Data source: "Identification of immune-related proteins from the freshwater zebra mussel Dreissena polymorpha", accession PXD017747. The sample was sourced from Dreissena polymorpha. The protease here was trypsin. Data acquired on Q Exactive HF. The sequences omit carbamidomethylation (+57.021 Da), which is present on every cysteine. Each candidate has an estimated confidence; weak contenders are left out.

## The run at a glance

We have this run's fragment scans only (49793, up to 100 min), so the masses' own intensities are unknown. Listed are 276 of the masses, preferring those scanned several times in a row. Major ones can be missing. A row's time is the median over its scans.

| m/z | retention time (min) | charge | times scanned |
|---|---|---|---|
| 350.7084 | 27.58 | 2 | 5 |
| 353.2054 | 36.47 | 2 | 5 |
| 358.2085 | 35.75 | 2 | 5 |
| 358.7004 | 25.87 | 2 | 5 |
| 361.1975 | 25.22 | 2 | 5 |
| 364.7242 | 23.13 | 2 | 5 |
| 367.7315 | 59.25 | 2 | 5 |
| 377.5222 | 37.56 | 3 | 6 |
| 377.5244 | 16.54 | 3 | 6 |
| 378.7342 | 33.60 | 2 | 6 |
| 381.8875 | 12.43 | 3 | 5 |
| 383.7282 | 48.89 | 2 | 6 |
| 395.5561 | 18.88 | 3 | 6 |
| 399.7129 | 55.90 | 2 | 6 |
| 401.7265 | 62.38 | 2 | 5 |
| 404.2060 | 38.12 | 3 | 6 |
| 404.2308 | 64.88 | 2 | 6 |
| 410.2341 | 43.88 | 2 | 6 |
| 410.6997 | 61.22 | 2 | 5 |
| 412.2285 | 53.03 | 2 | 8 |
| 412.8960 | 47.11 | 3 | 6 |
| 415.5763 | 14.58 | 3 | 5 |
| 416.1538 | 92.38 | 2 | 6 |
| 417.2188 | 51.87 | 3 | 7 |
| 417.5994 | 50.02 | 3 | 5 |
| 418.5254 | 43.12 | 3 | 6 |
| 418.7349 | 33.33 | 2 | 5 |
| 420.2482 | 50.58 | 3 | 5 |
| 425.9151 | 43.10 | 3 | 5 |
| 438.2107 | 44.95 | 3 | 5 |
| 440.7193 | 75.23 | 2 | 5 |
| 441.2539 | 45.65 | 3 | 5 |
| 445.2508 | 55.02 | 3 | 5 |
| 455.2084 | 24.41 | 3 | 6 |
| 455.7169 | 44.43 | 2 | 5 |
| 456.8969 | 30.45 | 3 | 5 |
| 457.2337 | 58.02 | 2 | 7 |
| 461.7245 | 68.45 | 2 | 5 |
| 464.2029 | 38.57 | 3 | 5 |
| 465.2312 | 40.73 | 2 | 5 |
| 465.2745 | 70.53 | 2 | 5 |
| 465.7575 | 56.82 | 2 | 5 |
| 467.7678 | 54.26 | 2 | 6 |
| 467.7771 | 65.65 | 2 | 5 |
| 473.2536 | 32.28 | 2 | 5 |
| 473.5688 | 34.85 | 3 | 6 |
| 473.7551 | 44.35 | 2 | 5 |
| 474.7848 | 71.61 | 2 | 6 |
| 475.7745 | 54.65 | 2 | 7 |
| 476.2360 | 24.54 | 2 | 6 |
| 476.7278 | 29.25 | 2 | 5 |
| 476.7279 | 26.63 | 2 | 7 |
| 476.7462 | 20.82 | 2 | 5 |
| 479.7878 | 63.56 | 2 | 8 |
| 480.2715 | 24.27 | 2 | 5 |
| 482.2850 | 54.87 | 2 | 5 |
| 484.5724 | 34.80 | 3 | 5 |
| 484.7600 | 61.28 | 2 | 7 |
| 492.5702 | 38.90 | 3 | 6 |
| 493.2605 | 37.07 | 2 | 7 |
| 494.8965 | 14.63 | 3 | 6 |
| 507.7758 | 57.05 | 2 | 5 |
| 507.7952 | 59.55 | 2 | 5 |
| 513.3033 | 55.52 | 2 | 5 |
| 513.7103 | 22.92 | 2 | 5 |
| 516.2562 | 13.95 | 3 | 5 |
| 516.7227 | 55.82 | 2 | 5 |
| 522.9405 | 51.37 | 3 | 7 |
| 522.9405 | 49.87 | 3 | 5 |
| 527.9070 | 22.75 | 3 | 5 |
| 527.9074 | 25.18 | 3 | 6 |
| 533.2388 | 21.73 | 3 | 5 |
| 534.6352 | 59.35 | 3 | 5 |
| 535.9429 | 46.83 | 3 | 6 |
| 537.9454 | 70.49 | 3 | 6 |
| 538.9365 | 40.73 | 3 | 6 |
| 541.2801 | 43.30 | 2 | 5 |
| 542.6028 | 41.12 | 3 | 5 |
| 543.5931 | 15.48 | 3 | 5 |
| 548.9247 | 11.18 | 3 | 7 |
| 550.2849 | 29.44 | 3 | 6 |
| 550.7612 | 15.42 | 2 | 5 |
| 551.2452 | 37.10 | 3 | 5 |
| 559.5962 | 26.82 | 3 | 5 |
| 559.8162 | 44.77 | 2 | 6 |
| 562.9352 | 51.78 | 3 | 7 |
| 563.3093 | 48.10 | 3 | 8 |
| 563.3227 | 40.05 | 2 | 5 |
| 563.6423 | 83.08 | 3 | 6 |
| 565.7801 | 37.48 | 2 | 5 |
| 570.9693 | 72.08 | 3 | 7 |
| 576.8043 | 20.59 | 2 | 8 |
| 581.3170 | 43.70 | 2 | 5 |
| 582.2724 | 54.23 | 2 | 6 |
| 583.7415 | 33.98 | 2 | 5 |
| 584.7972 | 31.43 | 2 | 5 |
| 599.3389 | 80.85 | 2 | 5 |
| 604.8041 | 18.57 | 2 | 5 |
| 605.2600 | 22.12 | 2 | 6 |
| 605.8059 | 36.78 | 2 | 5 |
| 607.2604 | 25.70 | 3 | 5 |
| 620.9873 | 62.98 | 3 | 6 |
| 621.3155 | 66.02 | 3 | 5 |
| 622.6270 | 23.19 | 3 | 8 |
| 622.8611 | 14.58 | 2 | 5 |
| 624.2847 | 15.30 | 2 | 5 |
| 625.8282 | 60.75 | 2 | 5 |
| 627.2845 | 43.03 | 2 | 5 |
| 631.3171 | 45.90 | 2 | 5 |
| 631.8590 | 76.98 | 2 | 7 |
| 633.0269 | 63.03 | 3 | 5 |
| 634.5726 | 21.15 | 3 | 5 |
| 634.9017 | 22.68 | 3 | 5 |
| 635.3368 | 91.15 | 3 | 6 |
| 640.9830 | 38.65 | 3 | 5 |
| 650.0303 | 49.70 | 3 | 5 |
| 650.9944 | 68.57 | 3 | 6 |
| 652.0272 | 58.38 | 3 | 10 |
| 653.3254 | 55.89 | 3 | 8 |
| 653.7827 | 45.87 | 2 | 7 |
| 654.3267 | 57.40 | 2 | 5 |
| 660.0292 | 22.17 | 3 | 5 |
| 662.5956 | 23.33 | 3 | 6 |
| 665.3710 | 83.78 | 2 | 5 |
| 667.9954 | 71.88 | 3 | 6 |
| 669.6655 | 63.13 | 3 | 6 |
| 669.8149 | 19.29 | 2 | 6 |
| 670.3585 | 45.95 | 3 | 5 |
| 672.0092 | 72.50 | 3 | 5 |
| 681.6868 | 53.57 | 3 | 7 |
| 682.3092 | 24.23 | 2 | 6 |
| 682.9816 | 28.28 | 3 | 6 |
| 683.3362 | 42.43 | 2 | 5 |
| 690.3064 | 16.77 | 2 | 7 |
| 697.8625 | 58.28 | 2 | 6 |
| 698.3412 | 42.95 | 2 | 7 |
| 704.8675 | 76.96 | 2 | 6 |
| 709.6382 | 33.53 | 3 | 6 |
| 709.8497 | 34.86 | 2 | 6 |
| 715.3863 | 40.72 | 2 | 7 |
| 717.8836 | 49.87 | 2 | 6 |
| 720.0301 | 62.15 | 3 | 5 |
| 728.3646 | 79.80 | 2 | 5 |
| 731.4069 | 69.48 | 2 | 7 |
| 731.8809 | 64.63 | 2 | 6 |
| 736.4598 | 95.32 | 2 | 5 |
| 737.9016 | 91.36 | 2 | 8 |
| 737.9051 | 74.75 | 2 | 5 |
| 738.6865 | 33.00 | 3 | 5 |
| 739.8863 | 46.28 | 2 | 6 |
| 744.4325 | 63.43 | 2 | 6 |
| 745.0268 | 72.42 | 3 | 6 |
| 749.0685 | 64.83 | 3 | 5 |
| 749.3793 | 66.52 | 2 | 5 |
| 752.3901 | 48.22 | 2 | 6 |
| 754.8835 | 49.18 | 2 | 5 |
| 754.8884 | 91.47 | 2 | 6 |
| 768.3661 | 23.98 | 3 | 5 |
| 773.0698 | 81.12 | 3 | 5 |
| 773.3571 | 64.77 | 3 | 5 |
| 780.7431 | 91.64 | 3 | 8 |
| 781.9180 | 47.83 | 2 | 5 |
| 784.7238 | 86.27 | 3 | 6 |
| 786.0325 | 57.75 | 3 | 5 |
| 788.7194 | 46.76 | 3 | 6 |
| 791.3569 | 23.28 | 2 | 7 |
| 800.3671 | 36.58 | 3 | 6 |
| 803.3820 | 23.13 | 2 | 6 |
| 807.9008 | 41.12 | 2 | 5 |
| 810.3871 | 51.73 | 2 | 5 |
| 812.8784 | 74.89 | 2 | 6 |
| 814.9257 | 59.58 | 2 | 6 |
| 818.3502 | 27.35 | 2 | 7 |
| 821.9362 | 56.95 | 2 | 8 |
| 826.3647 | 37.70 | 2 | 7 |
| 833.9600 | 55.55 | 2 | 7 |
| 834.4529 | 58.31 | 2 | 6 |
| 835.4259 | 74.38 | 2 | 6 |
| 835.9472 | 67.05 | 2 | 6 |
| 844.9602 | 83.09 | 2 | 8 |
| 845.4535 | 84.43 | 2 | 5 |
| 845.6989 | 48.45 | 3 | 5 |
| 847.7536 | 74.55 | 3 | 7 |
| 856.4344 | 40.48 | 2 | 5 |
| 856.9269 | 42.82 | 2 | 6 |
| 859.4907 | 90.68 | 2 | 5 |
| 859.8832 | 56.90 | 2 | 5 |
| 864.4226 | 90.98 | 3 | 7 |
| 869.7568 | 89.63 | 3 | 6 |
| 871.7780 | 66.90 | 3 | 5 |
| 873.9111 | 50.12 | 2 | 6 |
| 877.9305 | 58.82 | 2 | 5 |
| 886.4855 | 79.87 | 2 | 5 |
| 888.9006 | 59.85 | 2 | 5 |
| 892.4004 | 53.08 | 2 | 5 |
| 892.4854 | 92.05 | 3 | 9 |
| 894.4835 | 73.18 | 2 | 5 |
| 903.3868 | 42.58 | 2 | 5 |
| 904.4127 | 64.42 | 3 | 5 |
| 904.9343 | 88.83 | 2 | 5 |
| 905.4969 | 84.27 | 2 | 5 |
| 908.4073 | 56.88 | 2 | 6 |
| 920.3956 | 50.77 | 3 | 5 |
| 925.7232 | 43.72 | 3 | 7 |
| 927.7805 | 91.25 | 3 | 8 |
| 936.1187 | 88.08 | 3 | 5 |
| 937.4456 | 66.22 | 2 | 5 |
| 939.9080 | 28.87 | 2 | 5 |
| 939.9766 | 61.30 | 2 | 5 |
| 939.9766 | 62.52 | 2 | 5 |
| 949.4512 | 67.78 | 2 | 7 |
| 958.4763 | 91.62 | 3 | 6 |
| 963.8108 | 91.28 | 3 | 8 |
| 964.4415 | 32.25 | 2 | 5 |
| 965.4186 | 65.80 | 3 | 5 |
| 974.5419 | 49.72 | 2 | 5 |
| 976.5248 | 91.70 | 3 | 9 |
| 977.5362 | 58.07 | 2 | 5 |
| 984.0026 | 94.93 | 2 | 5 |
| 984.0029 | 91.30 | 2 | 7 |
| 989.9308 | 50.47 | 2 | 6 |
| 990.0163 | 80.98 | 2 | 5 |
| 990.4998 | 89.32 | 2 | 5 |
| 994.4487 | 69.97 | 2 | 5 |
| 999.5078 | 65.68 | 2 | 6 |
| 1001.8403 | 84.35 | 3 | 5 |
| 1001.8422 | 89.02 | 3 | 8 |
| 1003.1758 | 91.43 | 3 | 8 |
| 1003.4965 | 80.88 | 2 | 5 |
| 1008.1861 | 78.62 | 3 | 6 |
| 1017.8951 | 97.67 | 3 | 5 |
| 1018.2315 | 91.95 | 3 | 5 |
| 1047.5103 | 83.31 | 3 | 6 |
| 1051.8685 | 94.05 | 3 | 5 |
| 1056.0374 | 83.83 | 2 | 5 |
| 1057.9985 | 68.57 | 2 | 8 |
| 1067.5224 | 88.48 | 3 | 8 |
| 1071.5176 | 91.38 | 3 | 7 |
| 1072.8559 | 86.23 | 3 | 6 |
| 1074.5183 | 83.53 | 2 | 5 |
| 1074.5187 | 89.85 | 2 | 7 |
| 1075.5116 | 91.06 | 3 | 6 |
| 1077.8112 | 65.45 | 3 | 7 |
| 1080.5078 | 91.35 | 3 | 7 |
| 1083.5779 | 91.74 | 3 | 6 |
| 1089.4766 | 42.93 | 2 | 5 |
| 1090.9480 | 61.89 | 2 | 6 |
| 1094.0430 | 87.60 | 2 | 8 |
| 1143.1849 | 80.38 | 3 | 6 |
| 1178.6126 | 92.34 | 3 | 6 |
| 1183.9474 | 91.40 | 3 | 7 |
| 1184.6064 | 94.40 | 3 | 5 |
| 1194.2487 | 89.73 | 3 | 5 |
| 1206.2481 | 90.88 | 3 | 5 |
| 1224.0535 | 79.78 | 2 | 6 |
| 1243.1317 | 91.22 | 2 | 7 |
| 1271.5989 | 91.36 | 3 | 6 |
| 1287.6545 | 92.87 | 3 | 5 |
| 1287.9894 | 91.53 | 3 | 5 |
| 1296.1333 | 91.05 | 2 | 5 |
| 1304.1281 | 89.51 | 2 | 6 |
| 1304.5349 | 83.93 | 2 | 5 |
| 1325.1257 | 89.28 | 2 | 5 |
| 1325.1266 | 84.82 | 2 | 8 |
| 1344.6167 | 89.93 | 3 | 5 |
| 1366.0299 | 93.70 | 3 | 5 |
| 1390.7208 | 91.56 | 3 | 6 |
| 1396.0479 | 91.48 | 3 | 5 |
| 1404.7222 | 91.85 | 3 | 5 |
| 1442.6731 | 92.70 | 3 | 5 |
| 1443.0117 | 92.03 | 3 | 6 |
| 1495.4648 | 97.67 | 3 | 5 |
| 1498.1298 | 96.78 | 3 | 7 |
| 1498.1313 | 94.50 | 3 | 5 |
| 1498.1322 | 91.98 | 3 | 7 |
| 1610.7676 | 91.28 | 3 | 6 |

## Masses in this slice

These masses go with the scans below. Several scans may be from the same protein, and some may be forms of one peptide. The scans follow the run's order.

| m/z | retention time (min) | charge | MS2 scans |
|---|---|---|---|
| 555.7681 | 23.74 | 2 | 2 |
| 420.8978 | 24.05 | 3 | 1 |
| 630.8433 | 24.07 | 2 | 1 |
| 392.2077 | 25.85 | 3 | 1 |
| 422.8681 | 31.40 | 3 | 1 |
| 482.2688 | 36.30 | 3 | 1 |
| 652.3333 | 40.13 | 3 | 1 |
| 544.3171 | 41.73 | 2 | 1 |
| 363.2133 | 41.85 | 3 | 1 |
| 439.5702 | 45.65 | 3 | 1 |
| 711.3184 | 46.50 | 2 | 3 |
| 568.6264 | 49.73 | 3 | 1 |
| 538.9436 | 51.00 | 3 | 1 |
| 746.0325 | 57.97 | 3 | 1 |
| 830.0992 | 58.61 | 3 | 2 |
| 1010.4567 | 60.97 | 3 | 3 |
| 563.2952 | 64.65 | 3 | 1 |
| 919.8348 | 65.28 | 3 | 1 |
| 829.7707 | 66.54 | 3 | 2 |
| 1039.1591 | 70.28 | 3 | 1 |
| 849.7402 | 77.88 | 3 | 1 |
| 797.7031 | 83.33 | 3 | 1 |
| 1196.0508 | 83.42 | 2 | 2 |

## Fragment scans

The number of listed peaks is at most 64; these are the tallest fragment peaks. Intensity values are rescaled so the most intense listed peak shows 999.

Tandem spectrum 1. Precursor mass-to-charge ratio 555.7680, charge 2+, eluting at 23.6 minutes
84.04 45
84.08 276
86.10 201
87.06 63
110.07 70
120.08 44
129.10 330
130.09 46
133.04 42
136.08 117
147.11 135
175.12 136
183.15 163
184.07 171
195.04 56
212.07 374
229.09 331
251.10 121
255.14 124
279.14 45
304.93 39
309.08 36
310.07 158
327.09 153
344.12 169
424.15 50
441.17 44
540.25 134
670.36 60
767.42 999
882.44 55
Ranking:
1. NNDPIPNNGR | secure, 99%
Assigned peaks: 767.42 y7, 212.07 b2-NH3, 229.09 b2, 86.10 imm(L/I), 344.12 b3, 327.09 b3-NH3, 175.12 y1, 540.25 y5-NH3, 87.06 a1, 670.36 y6, 882.44 y8, 424.15 b4-NH3, 279.14 y5++, 441.17 b4

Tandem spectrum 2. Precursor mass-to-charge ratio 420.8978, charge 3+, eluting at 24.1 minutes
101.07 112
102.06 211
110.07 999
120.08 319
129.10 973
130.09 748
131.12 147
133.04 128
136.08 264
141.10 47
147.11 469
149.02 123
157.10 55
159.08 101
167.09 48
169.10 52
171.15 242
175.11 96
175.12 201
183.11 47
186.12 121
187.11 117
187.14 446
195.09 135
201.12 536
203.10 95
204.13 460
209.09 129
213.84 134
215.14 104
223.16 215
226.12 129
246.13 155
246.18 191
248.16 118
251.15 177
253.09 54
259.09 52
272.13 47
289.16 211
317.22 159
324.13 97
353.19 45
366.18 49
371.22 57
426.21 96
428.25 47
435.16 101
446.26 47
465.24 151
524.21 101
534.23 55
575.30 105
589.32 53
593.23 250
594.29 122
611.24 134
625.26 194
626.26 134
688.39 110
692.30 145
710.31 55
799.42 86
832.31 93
Ranking:
1. TTNKQLEEIGK | secure, 99%
Assigned peaks: 129.10 y1-H2O, 130.09 y1-NH3, 147.11 y1, 204.13 y2, 102.06 imm(E), 317.22 y3, 186.12 y2-H2O, 187.11 y2-NH3, 101.07 imm(Q), 688.39 y6, 575.30 y5, 175.11 a2, 203.10 b2, 799.42 y7-NH3, 428.25 y4-H2O, 446.26 y4

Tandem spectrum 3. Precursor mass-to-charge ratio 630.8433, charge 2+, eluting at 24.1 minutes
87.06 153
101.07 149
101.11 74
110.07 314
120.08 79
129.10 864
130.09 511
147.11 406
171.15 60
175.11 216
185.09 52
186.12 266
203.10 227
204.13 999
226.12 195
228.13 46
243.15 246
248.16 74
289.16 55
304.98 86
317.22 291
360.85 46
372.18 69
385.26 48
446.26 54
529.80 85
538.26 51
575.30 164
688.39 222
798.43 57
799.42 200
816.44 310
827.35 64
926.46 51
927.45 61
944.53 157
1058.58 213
Same neutral mass as scan 2, at another charge and at about the same time. Shared peaks include scan 2's b2, y1, y2, y3, y4, y5 and y6.
Ranking:
1. TTNKQLEEIGK | secure, 99%
Assigned peaks: 204.13 y2, 129.10 y1-H2O, 130.09 y1-NH3, 147.11 y1, 816.44 y7, 317.22 y3, 186.12 y2-H2O, 243.15 internal NK, 203.10 b2, 688.39 y6, 175.11 a2, 1058.58 y9, 799.42 y7-NH3, 575.30 y5, 944.53 y8, 87.06 imm(N), 101.07 imm(Q), 529.80 y9++, 101.11 imm(K), 372.18 internal LEE, 927.45 b8-NH3, 798.43 y7-H2O, 446.26 y4, 185.09 b2-H2O, 926.46 b8-H2O

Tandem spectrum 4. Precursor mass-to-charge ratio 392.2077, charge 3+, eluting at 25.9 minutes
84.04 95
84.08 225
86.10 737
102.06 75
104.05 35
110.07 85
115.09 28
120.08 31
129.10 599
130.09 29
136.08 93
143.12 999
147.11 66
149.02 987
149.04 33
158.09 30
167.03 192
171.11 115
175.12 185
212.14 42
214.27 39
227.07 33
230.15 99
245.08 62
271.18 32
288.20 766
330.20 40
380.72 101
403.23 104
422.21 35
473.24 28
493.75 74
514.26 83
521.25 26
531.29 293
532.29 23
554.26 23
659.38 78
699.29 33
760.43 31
Ranking:
1. GLEDTKQDLR | secure, 99%
Assigned peaks: 143.12 a2, 288.20 y2, 86.10 imm(L/I), 531.29 y4, 84.08 imm(K-NH3), 175.12 y1, 171.11 b2, 403.23 y3, 380.72 y6++, 230.15 internal TK, 84.04 imm(E-H2O), 514.26 y4-NH3, 659.38 y5, 102.06 imm(E), 493.75 y8-H2O++, 245.08 internal ED, 212.14 internal TK-H2O, 330.20 y5++, 227.07 internal ED-H2O, 271.18 y2-NH3, 760.43 y6, 158.09 y1-NH3, 473.24 internal DTKQ

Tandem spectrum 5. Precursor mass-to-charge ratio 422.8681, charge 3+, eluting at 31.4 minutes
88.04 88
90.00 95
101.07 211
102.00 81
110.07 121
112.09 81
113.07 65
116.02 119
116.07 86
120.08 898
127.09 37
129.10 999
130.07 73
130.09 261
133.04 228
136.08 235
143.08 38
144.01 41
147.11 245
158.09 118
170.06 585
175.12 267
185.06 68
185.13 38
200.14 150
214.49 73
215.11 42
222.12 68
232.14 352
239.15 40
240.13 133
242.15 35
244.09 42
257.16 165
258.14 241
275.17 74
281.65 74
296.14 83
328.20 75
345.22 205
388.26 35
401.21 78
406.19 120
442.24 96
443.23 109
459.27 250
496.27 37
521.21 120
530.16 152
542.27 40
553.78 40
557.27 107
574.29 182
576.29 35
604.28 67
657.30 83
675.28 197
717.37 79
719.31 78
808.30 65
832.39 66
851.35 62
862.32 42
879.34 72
Ranking:
1. CDDRFNALQK | secure, 99%
Assigned peaks: 129.10 y1-H2O, 120.08 imm(F), 130.09 y1-NH3, 147.11 y1, 258.14 y2-NH3, 133.04 a1, 101.07 imm(Q), 257.16 y2-H2O, 530.16 b4-NH3, 88.04 imm(D), 112.09 imm(R-NH3), 275.17 y2, 879.34 b7, 808.30 b6, 851.35 a7, 862.32 b7-NH3, 553.78 y9++, 496.27 y8++, 388.26 y3

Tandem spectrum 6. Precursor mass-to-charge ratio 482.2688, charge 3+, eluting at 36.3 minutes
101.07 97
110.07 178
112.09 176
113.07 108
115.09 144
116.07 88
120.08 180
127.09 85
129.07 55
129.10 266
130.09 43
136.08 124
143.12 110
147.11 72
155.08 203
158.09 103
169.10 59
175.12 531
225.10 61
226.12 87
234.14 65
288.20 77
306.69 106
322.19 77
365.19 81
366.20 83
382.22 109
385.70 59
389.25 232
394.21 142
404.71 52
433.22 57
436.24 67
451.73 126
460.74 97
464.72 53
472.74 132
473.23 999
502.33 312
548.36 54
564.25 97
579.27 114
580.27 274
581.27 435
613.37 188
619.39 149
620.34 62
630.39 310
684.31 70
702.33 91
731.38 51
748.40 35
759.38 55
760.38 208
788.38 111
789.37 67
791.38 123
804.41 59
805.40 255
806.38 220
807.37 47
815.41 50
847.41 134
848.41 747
Ranking:
1. KYHSEGIQLTIR | secure, 99%
Assigned peaks: 175.12 y1, 502.33 y4, 630.39 y5, 389.25 y3, 613.37 y5-NH3, 110.07 imm(H), 112.09 imm(R-NH3), 136.08 imm(Y), 306.69 y5-H2O++, 158.09 y1-NH3, 101.07 imm(Q), 702.33 b6, 288.20 y2, 684.31 b6-H2O, 815.41 b7

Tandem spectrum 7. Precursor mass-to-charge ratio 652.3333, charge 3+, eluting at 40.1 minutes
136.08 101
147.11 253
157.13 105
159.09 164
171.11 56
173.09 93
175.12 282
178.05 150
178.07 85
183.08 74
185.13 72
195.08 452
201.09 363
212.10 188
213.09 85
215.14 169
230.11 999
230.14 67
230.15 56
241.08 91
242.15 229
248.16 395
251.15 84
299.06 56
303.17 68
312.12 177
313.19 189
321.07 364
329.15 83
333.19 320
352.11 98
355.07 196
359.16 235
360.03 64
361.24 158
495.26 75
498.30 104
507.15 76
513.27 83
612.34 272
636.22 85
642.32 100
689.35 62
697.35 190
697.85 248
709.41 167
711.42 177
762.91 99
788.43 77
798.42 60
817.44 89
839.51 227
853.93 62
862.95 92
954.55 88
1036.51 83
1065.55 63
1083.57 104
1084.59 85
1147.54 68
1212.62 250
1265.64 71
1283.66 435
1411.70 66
Ranking:
1. TQEALQAEEDKVNHLTK with an M+1 precursor | secure, 99%
Assigned peaks: 230.11 b2, 1283.66 y11, 248.16 y2, 201.09 internal EA, 612.34 y5, 147.11 y1, 1212.62 y10, 697.85 y12-NH3++, 359.16 b3, 242.15 internal LQ, 839.51 y7, 697.35 y12-H2O++, 313.19 internal ALQ, 212.10 b2-H2O, 711.42 y6, 215.14 internal LT, 361.24 y3, 157.13 internal AL-CO, 498.30 y4, 1083.57 y9, 642.32 y11++, 762.91 y13++, 173.09 internal EA-CO, 862.95 y15++, 954.55 y8, 213.09 b2-NH3, 251.15 internal HL, 329.15 internal QEA, 183.08 internal EA-H2O, 185.13 internal AL, 1265.64 y11-H2O, 1411.70 y12, 1065.55 y9-H2O, 853.93 b15++, 798.42 y14++, 230.15 y2-H2O

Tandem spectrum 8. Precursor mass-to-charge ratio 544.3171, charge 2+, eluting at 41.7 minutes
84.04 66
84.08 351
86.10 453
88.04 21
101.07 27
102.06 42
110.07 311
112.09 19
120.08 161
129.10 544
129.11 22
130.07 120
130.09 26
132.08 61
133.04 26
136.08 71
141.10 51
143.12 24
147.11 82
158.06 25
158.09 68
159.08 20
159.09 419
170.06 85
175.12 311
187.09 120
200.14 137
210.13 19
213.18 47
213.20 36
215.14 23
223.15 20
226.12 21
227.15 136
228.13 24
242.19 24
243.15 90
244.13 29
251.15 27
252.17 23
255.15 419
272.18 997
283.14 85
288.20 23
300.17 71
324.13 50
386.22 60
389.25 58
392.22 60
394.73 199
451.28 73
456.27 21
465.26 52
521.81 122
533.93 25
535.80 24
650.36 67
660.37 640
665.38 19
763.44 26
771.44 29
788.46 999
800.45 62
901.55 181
Ranking:
1. WIKDGVTLR | secure, 99%
Assigned peaks: 788.46 y7, 272.18 a2, 660.37 y6, 86.10 imm(L/I), 159.09 imm(W), 84.08 imm(K-NH3), 175.12 y1, 394.73 y7++, 901.55 y8, 451.28 y8++, 300.17 b2, 158.09 y1-NH3, 386.22 y7-NH3++, 389.25 y3, 244.13 internal KD, 771.44 y7-NH3, 535.80 parent-NH3++, 242.19 internal IK, 288.20 y2, 215.14 internal TL, 129.11 imm(R), 88.04 imm(D), 112.09 imm(R-NH3)

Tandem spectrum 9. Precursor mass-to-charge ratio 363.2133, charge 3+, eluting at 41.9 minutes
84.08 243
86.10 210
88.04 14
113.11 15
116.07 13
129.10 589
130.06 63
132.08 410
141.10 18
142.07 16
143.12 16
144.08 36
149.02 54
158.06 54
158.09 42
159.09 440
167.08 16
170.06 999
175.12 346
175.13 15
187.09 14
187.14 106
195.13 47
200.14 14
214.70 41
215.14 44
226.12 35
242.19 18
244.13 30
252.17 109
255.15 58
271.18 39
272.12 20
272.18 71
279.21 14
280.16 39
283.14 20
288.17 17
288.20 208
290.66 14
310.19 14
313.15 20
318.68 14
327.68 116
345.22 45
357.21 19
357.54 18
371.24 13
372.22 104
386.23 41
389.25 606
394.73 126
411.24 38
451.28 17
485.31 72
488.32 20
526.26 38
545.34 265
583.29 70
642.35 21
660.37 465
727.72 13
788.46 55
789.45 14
Same neutral mass as scan 8, at another charge and at about the same time. Recurring here: that scan's y1, y2, y3, y6, y7, y7++ and y8++.
Ranking:
1. WIKDGVTLR | secure, 99%
Assigned peaks: 389.25 y3, 660.37 y6, 159.09 imm(W), 175.12 y1, 545.34 y5, 84.08 imm(K-NH3), 86.10 imm(L/I), 288.20 y2, 394.73 y7++, 187.14 internal TL-CO, 372.22 y3-NH3, 272.18 a2, 583.29 b5-NH3, 788.46 y7, 195.13 y3++, 215.14 internal TL, 158.09 y1-NH3, 271.18 y2-NH3, 411.24 b3-NH3, 526.26 b4-NH3, 244.13 internal KD, 272.12 internal DGV, 488.32 y4, 357.21 parent-H2O+++, 242.19 internal IK, 357.54 parent-NH3+++, 451.28 y8++, 88.04 imm(D), 371.24 y3-H2O

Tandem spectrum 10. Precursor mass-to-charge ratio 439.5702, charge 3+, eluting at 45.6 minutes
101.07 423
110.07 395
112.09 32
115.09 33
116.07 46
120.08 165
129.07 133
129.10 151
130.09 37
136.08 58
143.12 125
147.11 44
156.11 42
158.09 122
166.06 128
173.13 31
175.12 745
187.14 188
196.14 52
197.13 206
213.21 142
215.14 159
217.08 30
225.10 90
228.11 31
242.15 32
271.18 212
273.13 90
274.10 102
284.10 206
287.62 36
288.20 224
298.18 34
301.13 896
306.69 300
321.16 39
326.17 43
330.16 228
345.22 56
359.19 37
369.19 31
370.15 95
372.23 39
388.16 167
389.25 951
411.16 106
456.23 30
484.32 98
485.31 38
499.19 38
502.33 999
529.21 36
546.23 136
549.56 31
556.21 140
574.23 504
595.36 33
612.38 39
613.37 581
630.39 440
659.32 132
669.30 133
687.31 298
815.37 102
Relative to scan 6, this peptide measures about 128.10 Da lighter. Recurring here: scan 6's y1, y2, y3, y4 and y5. Shifted by that mass: scan 6's b6 to 574.23 (b5 here), b7 to 687.31 (b6 here).
Ranking:
1. YHSEGIQLTIR | secure, 98%
Assigned peaks: 502.33 y4, 389.25 y3, 301.13 b2, 175.12 y1, 613.37 y5-NH3, 574.23 b5, 630.39 y5, 101.07 imm(Q), 110.07 imm(H), 306.69 y5-H2O++, 687.31 b6, 288.20 y2, 271.18 y2-NH3, 197.13 internal LT-H2O, 187.14 internal LT-CO, 388.16 b3, 215.14 internal LT, 556.21 b5-H2O, 546.23 a5, 669.30 b6-H2O, 659.32 a6, 158.09 y1-NH3, 411.16 internal HSEG, 274.10 internal SEG, 815.37 b7, 484.32 y4-H2O, 370.15 b3-H2O, 225.10 internal HS, 273.13 a2, 136.08 imm(Y), 372.23 y3-NH3, 485.31 y4-NH3, 499.19 b4-H2O, 287.62 b5++, 112.09 imm(R-NH3), 242.15 internal IQ, 217.08 internal SE

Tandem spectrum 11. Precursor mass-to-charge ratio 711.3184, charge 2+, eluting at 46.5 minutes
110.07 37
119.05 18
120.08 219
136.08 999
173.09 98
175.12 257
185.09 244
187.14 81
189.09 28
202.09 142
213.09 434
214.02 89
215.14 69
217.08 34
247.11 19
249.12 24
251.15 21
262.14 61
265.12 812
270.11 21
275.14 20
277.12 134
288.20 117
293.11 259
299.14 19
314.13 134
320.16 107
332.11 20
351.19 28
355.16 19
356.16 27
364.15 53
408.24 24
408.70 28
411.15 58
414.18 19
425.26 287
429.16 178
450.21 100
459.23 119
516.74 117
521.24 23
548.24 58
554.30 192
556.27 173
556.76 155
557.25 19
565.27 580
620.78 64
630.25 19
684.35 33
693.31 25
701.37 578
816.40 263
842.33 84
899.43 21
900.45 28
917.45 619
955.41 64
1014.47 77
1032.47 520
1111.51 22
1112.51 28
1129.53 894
Ranking: unknown

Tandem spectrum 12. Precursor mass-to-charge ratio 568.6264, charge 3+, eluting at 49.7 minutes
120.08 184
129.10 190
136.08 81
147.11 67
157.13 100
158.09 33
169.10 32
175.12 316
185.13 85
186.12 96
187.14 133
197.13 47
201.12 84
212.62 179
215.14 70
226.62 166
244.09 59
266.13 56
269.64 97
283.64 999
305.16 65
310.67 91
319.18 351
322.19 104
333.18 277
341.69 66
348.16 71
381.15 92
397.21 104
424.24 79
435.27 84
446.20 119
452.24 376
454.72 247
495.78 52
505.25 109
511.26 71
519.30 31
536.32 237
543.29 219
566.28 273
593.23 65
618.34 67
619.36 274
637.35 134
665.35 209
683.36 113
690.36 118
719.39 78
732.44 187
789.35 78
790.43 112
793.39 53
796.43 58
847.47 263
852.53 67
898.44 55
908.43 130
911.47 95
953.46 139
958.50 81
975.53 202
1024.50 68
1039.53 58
Ranking:
1. GRTHNVQDLM(ox)TLFR | secure, 99%
Assigned peaks: 283.64 b5++, 452.24 b4, 175.12 y1, 333.18 b6++, 619.36 y5-CH4SO, 566.28 b5, 847.47 y7-CH4SO, 454.72 b8++, 536.32 y4, 665.35 b6, 975.53 y8-CH4SO, 732.44 y6-CH4SO, 120.08 imm(F), 226.62 b4++, 637.35 a6, 187.14 internal TL-CO, 908.43 b8, 446.20 b8-NH3++, 683.36 y5, 322.19 y2, 397.21 b7++, 911.47 y7, 435.27 y3, 424.24 a4, 511.26 b9++, 215.14 internal TL, 305.16 y2-NH3, 244.09 internal QD, 1039.53 y8, 796.43 y6, 197.13 internal TL-H2O, 158.09 b3++, 519.30 y4-NH3

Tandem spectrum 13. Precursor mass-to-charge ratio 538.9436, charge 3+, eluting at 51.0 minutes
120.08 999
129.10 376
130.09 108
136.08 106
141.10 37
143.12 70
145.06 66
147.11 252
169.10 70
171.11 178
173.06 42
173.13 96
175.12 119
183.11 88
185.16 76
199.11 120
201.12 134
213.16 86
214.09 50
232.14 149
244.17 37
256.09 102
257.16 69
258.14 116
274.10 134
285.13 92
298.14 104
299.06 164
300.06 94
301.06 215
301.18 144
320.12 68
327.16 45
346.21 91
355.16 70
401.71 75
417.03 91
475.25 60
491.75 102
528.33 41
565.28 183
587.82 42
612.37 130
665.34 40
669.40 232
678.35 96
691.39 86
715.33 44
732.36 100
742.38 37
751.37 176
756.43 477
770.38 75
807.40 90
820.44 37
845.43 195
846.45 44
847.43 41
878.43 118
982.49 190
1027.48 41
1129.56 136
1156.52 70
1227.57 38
Ranking:
1. IGDTVFHLQEEAQK | secure, 99%
Assigned peaks: 120.08 imm(F), 129.10 y1-H2O, 147.11 y1, 845.43 y7, 982.49 y8, 565.28 y9++, 171.11 b2, 751.37 y13++, 1129.56 y9, 201.12 internal TV, 274.10 internal GDT, 258.14 a3, 130.09 y1-NH3, 491.75 y8++, 256.09 internal GDT-H2O, 732.36 y6, 173.13 internal TV-CO, 285.13 internal FH, 346.21 y3, 183.11 internal TV-H2O, 770.38 b7, 143.12 a2, 257.16 y2-H2O, 145.06 internal GD-CO, 475.25 y4, 715.33 y6-NH3, 173.06 internal GD, 665.34 y11++, 742.38 y13-H2O++

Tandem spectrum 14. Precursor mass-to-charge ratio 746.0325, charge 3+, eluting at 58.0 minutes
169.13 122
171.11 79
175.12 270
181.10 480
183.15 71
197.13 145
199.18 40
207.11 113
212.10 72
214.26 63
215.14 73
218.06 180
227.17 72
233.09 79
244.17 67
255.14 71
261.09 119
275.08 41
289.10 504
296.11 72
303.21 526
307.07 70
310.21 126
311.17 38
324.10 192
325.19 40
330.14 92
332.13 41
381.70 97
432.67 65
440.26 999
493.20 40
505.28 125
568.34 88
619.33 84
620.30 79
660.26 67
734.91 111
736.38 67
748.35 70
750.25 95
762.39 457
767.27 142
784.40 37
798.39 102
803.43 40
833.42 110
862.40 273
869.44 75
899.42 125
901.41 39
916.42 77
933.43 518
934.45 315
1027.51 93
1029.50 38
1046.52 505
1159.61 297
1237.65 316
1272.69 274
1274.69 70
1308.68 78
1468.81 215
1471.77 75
Ranking:
1. MEAQAELQVSSQTAPTFNQR | probable, 90%
Assigned peaks: 762.39 y6, 175.12 y1, 261.09 b2, 833.42 y7, 381.70 y6++, 233.09 a2, 660.26 b6, 332.13 b3, 901.41 b8

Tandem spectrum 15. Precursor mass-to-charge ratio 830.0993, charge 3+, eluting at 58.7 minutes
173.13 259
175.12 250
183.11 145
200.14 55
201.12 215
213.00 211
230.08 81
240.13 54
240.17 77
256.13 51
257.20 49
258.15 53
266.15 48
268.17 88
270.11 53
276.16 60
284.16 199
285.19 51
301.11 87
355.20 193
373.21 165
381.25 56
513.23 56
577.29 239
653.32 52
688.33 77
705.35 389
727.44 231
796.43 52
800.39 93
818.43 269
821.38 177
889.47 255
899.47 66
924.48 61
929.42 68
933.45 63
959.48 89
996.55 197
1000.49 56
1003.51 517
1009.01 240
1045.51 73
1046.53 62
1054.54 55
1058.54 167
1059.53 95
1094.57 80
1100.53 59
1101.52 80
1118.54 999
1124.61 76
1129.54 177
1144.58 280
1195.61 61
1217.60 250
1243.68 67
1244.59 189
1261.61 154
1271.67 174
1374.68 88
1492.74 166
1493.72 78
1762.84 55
Ranking:
1. VTTAVVRPGDQFVN(deam)NAIQTATER | probable, 95%
Assigned peaks: 1118.54 y10, 1003.51 y9, 705.35 y6, 1144.58 y21++, 818.43 y7, 173.13 a2, 889.47 y8, 175.12 y1, 1217.60 y11, 1009.01 y18++, 577.29 y5, 727.44 b7, 201.12 b2, 284.16 b3-H2O, 996.55 b10, 355.20 b4-H2O, 1271.67 b12, 1058.54 y19++, 1492.74 y13, 373.21 b4, 183.11 b2-H2O, 959.48 y17++, 301.11 internal GDQ, 230.08 internal N(deam)N, 1101.52 y10-NH3, 688.33 y6-NH3, 1124.61 b11, 1243.68 a12, 1100.53 y10-H2O, 1000.49 y18-NH3++, 270.11 internal PGD

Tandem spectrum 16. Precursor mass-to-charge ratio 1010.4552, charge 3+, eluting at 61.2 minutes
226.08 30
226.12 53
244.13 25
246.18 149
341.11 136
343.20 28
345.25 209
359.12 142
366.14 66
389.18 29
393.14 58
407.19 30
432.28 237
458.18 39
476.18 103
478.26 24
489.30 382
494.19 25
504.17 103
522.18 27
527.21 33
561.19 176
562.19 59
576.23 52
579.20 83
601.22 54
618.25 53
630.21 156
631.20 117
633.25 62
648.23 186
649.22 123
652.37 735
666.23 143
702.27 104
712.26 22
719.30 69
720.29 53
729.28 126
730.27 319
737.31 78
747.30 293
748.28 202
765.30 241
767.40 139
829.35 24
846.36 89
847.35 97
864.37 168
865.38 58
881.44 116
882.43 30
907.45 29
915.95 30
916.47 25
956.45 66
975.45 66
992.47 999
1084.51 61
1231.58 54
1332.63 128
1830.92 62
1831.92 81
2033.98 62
Ranking: no reliable match

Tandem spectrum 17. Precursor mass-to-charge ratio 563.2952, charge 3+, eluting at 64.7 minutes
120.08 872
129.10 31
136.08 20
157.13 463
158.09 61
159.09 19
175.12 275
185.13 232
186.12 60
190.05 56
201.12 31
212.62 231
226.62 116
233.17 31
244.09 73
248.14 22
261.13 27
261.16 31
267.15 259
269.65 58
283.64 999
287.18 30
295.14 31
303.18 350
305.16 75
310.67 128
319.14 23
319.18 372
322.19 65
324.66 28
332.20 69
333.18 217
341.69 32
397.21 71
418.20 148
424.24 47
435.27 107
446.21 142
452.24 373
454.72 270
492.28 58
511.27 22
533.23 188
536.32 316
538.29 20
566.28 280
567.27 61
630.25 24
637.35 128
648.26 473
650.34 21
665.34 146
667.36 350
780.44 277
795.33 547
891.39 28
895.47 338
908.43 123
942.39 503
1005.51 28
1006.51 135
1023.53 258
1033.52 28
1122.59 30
Compared with scan 12, this peptide measures about 15.99 Da lighter. Recurring here: that scan's b7++, b8, b8++, b9++, y1, y2, y3 and y4. Moved by the same mass: scan 12's y5 to 667.36, y6 to 780.44, y7 to 895.47, y8 to 1023.53.
Ranking:
1. GRTHNVQDLMTLFR | secure, 99%
Assigned peaks: 283.64 b5++, 120.08 imm(F), 452.24 b4, 667.36 y5, 895.47 y7, 536.32 y4, 566.28 b5, 780.44 y6, 175.12 y1, 454.72 b8++, 1023.53 y8, 333.18 b6++, 665.34 b6, 446.21 b8-NH3++, 1006.51 y8-NH3, 637.35 a6, 908.43 b8, 226.62 b4++, 435.27 y3, 305.16 y2-NH3, 244.09 internal QD, 397.21 b7++, 322.19 y2, 158.09 b3++, 424.24 a4, 233.17 internal LF-CO, 261.16 internal LF, 1122.59 y9, 1005.51 y8-H2O, 324.66 b6-NH3++, 511.27 b9++

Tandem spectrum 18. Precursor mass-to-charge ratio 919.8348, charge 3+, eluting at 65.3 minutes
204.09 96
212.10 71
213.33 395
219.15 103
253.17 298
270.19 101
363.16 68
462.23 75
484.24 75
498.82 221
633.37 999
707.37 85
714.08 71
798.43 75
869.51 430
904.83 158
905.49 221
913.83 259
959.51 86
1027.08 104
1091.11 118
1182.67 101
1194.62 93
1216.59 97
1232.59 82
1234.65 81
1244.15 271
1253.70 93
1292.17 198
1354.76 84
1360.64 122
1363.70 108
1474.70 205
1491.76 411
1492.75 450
Ranking:
1. LRVTTAVVRPGDQFVNNAIQTATER with an M+1 precursor | uncertain, 60%
Assigned peaks: 633.37 b12++, 1492.75 y13 isotope, 1491.76 y13, 253.17 b2-NH3, 1244.15 y23++, 913.83 parent-NH3+++, 498.82 b9++, 1363.70 y12, 270.19 b2, 1194.62 y22++

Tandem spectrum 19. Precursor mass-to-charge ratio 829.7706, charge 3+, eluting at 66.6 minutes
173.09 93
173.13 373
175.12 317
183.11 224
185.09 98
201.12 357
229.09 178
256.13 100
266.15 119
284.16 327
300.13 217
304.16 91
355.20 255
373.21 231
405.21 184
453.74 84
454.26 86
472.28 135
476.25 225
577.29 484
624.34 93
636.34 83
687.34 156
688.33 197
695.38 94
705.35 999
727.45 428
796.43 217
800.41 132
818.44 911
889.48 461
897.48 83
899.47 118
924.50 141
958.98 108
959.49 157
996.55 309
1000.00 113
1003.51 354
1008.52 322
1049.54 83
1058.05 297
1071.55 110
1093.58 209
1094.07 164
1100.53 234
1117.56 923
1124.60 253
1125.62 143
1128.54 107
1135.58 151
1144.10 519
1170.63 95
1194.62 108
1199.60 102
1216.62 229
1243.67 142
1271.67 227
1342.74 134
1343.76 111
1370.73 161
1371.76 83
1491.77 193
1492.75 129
Relative to scan 15, the neutral mass is about 0.99 Da lighter. The peaks in common include scan 15's b11, b12, y1, y5, y6, y7, y8 and y9. Shifted by that mass, divided by the ion's charge: that scan's y10 to 1117.56, y11 to 1216.62, y13 to 1491.77, y17++ to 958.98, y18++ to 1008.52.
Ranking:
1. VTTAVVRPGDQFVNNAIQTATER | secure, 99%
Assigned peaks: 705.35 y6, 1117.56 y10, 818.44 y7, 1144.10 y21++, 577.29 y5, 889.48 y8, 727.45 b7, 173.13 a2, 201.12 b2, 1003.51 y9, 284.16 b3-H2O, 1008.52 y18++, 175.12 y1, 996.55 b10, 1058.05 y19++, 355.20 b4-H2O, 1124.60 b11, 1100.53 y10-NH3, 373.21 b4, 1216.62 y11, 1271.67 b12, 476.25 y4, 183.11 b2-H2O, 300.13 internal NNA, 1093.58 y20++, 688.33 y6-NH3, 1491.77 y13, 405.21 y3, 229.09 internal NN, 1370.73 b13, 687.34 y6-H2O, 1135.58 y21-NH3++, 472.28 b5, 1000.00 y18-NH3++, 958.98 y17++, 1194.62 y22++, 1199.60 y11-NH3, 173.09 internal TA, 304.16 y2, 454.26 b5-H2O, 636.34 b12++, 1049.54 y19-NH3++

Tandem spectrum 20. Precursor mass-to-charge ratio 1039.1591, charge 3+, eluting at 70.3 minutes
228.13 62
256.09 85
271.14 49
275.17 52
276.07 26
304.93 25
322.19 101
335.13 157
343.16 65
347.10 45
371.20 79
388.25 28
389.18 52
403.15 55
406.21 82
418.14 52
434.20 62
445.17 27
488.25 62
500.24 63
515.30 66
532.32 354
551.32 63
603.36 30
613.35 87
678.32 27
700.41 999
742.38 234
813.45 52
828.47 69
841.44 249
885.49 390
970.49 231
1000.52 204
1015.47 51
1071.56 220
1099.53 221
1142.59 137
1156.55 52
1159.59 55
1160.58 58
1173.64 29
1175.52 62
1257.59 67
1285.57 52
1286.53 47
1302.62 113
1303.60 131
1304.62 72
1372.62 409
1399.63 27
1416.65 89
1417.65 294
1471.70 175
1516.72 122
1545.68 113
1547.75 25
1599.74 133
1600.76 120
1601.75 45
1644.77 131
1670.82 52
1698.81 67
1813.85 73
Ranking:
1. RVDEIEVEEGTDVQVDCAADGQPAPIFR | secure, 99%
Assigned peaks: 700.41 y6, 1372.62 b12, 885.49 y8, 532.32 y4, 1417.65 y13, 841.44 b7, 742.38 b6, 970.49 b8, 1099.53 b9, 1071.56 y10, 1000.52 y9, 1471.70 b13, 1142.59 y11, 1599.74 b14, 1644.77 y15, 1516.72 y14, 1302.62 y12, 322.19 y2, 371.20 b3, 1813.85 b16, 828.47 y7, 1698.81 b15, 1257.59 b11, 515.30 y4-NH3, 343.16 internal DVQ, 500.24 b4, 228.13 internal VQ, 403.15 internal EGTD, 418.14 internal DCAA, 813.45 a7, 1670.82 a15, 1156.55 b10, 347.10 internal DCA, 603.36 y5, 1399.63 y13-H2O, 276.07 internal DC

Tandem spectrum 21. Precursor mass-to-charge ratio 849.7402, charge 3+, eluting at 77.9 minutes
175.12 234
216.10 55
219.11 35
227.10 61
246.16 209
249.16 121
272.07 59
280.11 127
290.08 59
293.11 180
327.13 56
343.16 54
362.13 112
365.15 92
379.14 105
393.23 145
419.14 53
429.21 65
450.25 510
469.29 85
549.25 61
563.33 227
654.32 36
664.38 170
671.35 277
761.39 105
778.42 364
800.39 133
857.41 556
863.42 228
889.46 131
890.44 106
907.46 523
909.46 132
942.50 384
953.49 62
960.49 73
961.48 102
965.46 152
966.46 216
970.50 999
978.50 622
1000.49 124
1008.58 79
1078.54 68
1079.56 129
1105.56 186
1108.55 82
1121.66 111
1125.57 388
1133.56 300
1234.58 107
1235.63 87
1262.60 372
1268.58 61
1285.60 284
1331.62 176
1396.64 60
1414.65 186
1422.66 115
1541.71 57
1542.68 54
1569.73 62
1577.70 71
Ranking:
1. RAIQSDEGLYECFAENTLGFAR | secure, 99%
Assigned peaks: 970.50 b9, 978.50 y9, 857.41 b8, 907.46 y8, 450.25 y4, 1125.57 y10, 942.50 a9, 1262.60 b11, 778.42 y7, 1133.56 b10, 1285.60 y11, 671.35 b6, 175.12 y1, 563.33 y5, 246.16 y2, 1105.56 a10, 1414.65 y12, 293.11 internal YE, 664.38 y6, 393.23 y3, 800.39 b7, 889.46 y8-H2O, 890.44 y8-NH3, 761.39 y7-NH3, 379.14 internal CFA, 961.48 y9-NH3, 469.29 b4, 1108.55 y10-NH3, 960.49 y9-H2O, 1577.70 y13, 429.21 b8++, 1268.58 y11-NH3, 1396.64 y12-H2O, 290.08 internal EC, 272.07 internal EC-H2O, 216.10 internal QS, 654.32 b6-NH3, 219.11 internal FA

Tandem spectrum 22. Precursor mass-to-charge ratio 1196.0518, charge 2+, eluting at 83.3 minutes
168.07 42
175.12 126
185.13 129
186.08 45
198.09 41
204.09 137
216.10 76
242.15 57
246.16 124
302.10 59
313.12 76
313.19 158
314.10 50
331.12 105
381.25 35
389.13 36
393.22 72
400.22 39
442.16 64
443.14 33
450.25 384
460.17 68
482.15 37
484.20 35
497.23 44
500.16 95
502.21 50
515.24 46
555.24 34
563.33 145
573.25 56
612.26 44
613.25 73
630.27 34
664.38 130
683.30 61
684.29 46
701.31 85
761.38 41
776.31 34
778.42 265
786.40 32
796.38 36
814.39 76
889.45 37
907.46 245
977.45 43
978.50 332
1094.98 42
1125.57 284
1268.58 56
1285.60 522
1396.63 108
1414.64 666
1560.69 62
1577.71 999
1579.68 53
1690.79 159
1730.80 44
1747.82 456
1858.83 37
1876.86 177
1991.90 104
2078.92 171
Against scan 21, the neutral mass is about 156.11 Da lighter. The peaks in common include scan 21's y6, y7, y8, y9, y10, y11, y12 and y13. Moved by the same mass: scan 21's b4 to 313.19 (b3 here), b6 to 515.24 (b5 here), b8 to 701.31 (b7 here), b9 to 814.39 (b8 here), b10 to 977.45 (b9 here).
Ranking:
1. AIQSDEGLYECFAENTLGFAR | secure, 99%
Assigned peaks: 1577.71 y13, 1414.64 y12, 1285.60 y11, 1747.82 y15, 450.25 y4, 978.50 y9, 1125.57 y10, 778.42 y7, 907.46 y8, 1876.86 y16, 2078.92 y18, 1690.79 y14, 313.19 b3, 563.33 y5, 664.38 y6, 185.13 b2, 175.12 y1, 246.16 y2, 1396.63 y12-H2O, 331.12 internal QSD, 1991.90 y17, 701.31 b7, 313.12 internal QSD-H2O, 216.10 internal QS, 814.39 b8, 393.22 y3, 460.17 internal QSDE, 1560.69 y13-NH3, 683.30 b7-H2O, 302.10 internal DEG, 242.15 internal IQ, 1268.58 y11-NH3, 684.29 b7-NH3, 515.24 b5, 497.23 b5-H2O, 1730.80 y15-NH3, 977.45 b9, 1094.98 y19-H2O++, 198.09 internal QS-H2O, 400.22 b4, 1858.83 y16-H2O, 889.45 y8-H2O, 389.13 internal SDEG, 796.38 b8-H2O, 786.40 a8

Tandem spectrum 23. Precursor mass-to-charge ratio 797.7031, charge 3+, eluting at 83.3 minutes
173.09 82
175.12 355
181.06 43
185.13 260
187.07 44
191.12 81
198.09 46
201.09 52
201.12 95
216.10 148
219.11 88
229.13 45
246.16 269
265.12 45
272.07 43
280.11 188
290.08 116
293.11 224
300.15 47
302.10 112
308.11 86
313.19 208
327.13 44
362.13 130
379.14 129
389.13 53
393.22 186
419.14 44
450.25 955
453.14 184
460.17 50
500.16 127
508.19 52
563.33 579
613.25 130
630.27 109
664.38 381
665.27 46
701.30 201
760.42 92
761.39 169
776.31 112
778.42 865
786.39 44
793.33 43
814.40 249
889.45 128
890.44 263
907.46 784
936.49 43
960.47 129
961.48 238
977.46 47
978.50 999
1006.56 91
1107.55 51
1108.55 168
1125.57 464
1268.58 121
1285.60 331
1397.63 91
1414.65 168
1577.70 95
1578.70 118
The same neutral mass as scan 22, at another charge and at about the same time. The peaks in common include that scan's y6, y7, y8, y9, y10, y11, y12 and y13.
Ranking:
1. AIQSDEGLYECFAENTLGFAR | secure, 99%
Assigned peaks: 978.50 y9, 450.25 y4, 778.42 y7, 907.46 y8, 563.33 y5, 1125.57 y10, 664.38 y6, 175.12 y1, 1285.60 y11, 246.16 y2, 890.44 y8-NH3, 185.13 b2, 814.40 b8, 961.48 y9-NH3, 293.11 internal YE, 313.19 b3, 701.30 b7, 280.11 internal CF-CO, 393.22 y3, 453.14 internal YEC, 761.39 y7-NH3, 1414.65 y12, 1108.55 y10-NH3, 216.10 internal QS, 379.14 internal CFA, 889.45 y8-H2O, 1268.58 y11-NH3, 1578.70 y13 isotope, 290.08 internal EC, 302.10 internal DEG, 1577.70 y13, 760.42 y7-H2O, 1397.63 y12-NH3, 219.11 internal FA, 308.11 internal CF, 173.09 internal AE-CO, 191.12 internal FA-CO, 389.13 internal SDEG, 201.09 internal AE, 508.19 internal ECFA, 1107.55 y10-H2O, 460.17 internal QSDE, 300.15 internal EGL, 977.46 b9, 198.09 internal QS-H2O, 265.12 internal YE-CO, 229.13 y2-NH3, 187.07 internal EG, 272.07 internal EC-H2O

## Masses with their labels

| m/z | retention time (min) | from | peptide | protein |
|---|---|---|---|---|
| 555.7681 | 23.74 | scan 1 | NNDPIPNNGR | Peroxidasin (A0A9D4CW58) |
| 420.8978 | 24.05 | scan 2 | TTNKQLEEIGK | Thyroglobulin type-1 domain-containing protein (A0A9D4BTN7) |
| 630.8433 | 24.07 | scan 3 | TTNKQLEEIGK | Thyroglobulin type-1 domain-containing protein (A0A9D4BTN7) |
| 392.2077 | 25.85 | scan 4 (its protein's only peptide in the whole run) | GLEDTKQDLR | Uncharacterized protein (A0A9D4FY73) (rests on one peptide) |
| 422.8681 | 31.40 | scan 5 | CDDRFNALQK | Fibrinogen C-terminal domain-containing protein (A0A9D4RJ26) |
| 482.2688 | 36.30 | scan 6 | KYHSEGIQLTIR | Peroxidasin (A0A9D4CW58) |
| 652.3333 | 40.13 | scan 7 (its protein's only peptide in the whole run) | TQEALQAEEDKVNHLTK with an M+1 precursor | Myosin tail domain-containing protein (A0A9D4MAI0) (rests on one peptide) |
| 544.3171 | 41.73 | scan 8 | WIKDGVTLR | Peroxidasin (A0A9D4CW58) |
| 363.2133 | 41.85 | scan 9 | WIKDGVTLR | Peroxidasin (A0A9D4CW58) |
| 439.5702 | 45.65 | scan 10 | YHSEGIQLTIR | Peroxidasin (A0A9D4CW58) |
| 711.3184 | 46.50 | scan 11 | unknown | - |
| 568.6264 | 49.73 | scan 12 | GRTHNVQDLM(ox)TLFR | Peroxidasin (A0A9D4CW58) |
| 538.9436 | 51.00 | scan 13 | IGDTVFHLQEEAQK | Neurexin (A0A9D4CVD1) |
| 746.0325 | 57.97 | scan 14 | MEAQAELQVSSQTAPTFNQR | Peroxidasin (A0A9D4CW58) |
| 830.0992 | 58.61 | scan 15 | VTTAVVRPGDQFVN(deam)NAIQTATER | Peroxidasin (A0A9D4CW58) |
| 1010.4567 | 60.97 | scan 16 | unknown | - |
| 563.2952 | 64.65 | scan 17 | GRTHNVQDLMTLFR | Peroxidasin (A0A9D4CW58) |
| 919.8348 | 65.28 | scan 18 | LRVTTAVVRPGDQFVNNAIQTATER with an M+1 precursor (uncertain) | Peroxidasin (A0A9D4CW58), if the peptide is right |
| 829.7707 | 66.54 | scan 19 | VTTAVVRPGDQFVNNAIQTATER | Peroxidasin (A0A9D4CW58) |
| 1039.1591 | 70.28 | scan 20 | RVDEIEVEEGTDVQVDCAADGQPAPIFR | Peroxidasin (A0A9D4CW58) |
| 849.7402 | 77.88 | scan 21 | RAIQSDEGLYECFAENTLGFAR | Peroxidasin (A0A9D4CW58) |
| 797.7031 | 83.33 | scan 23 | AIQSDEGLYECFAENTLGFAR | Peroxidasin (A0A9D4CW58) |
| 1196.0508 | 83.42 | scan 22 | AIQSDEGLYECFAENTLGFAR | Peroxidasin (A0A9D4CW58) |

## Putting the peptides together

- Scans 1, 6, 8, 9, 10, 12, 14, 15, 17, 19, 20, 21, 22 and 23: 10 peptides of Peroxidasin (DPMN_039541, A0A9D4CW58). These scans cover residues 13-22, 56-112, 116-149, 156-178 and 194-207 of its 1017 residues. Scan 18 may belong here too.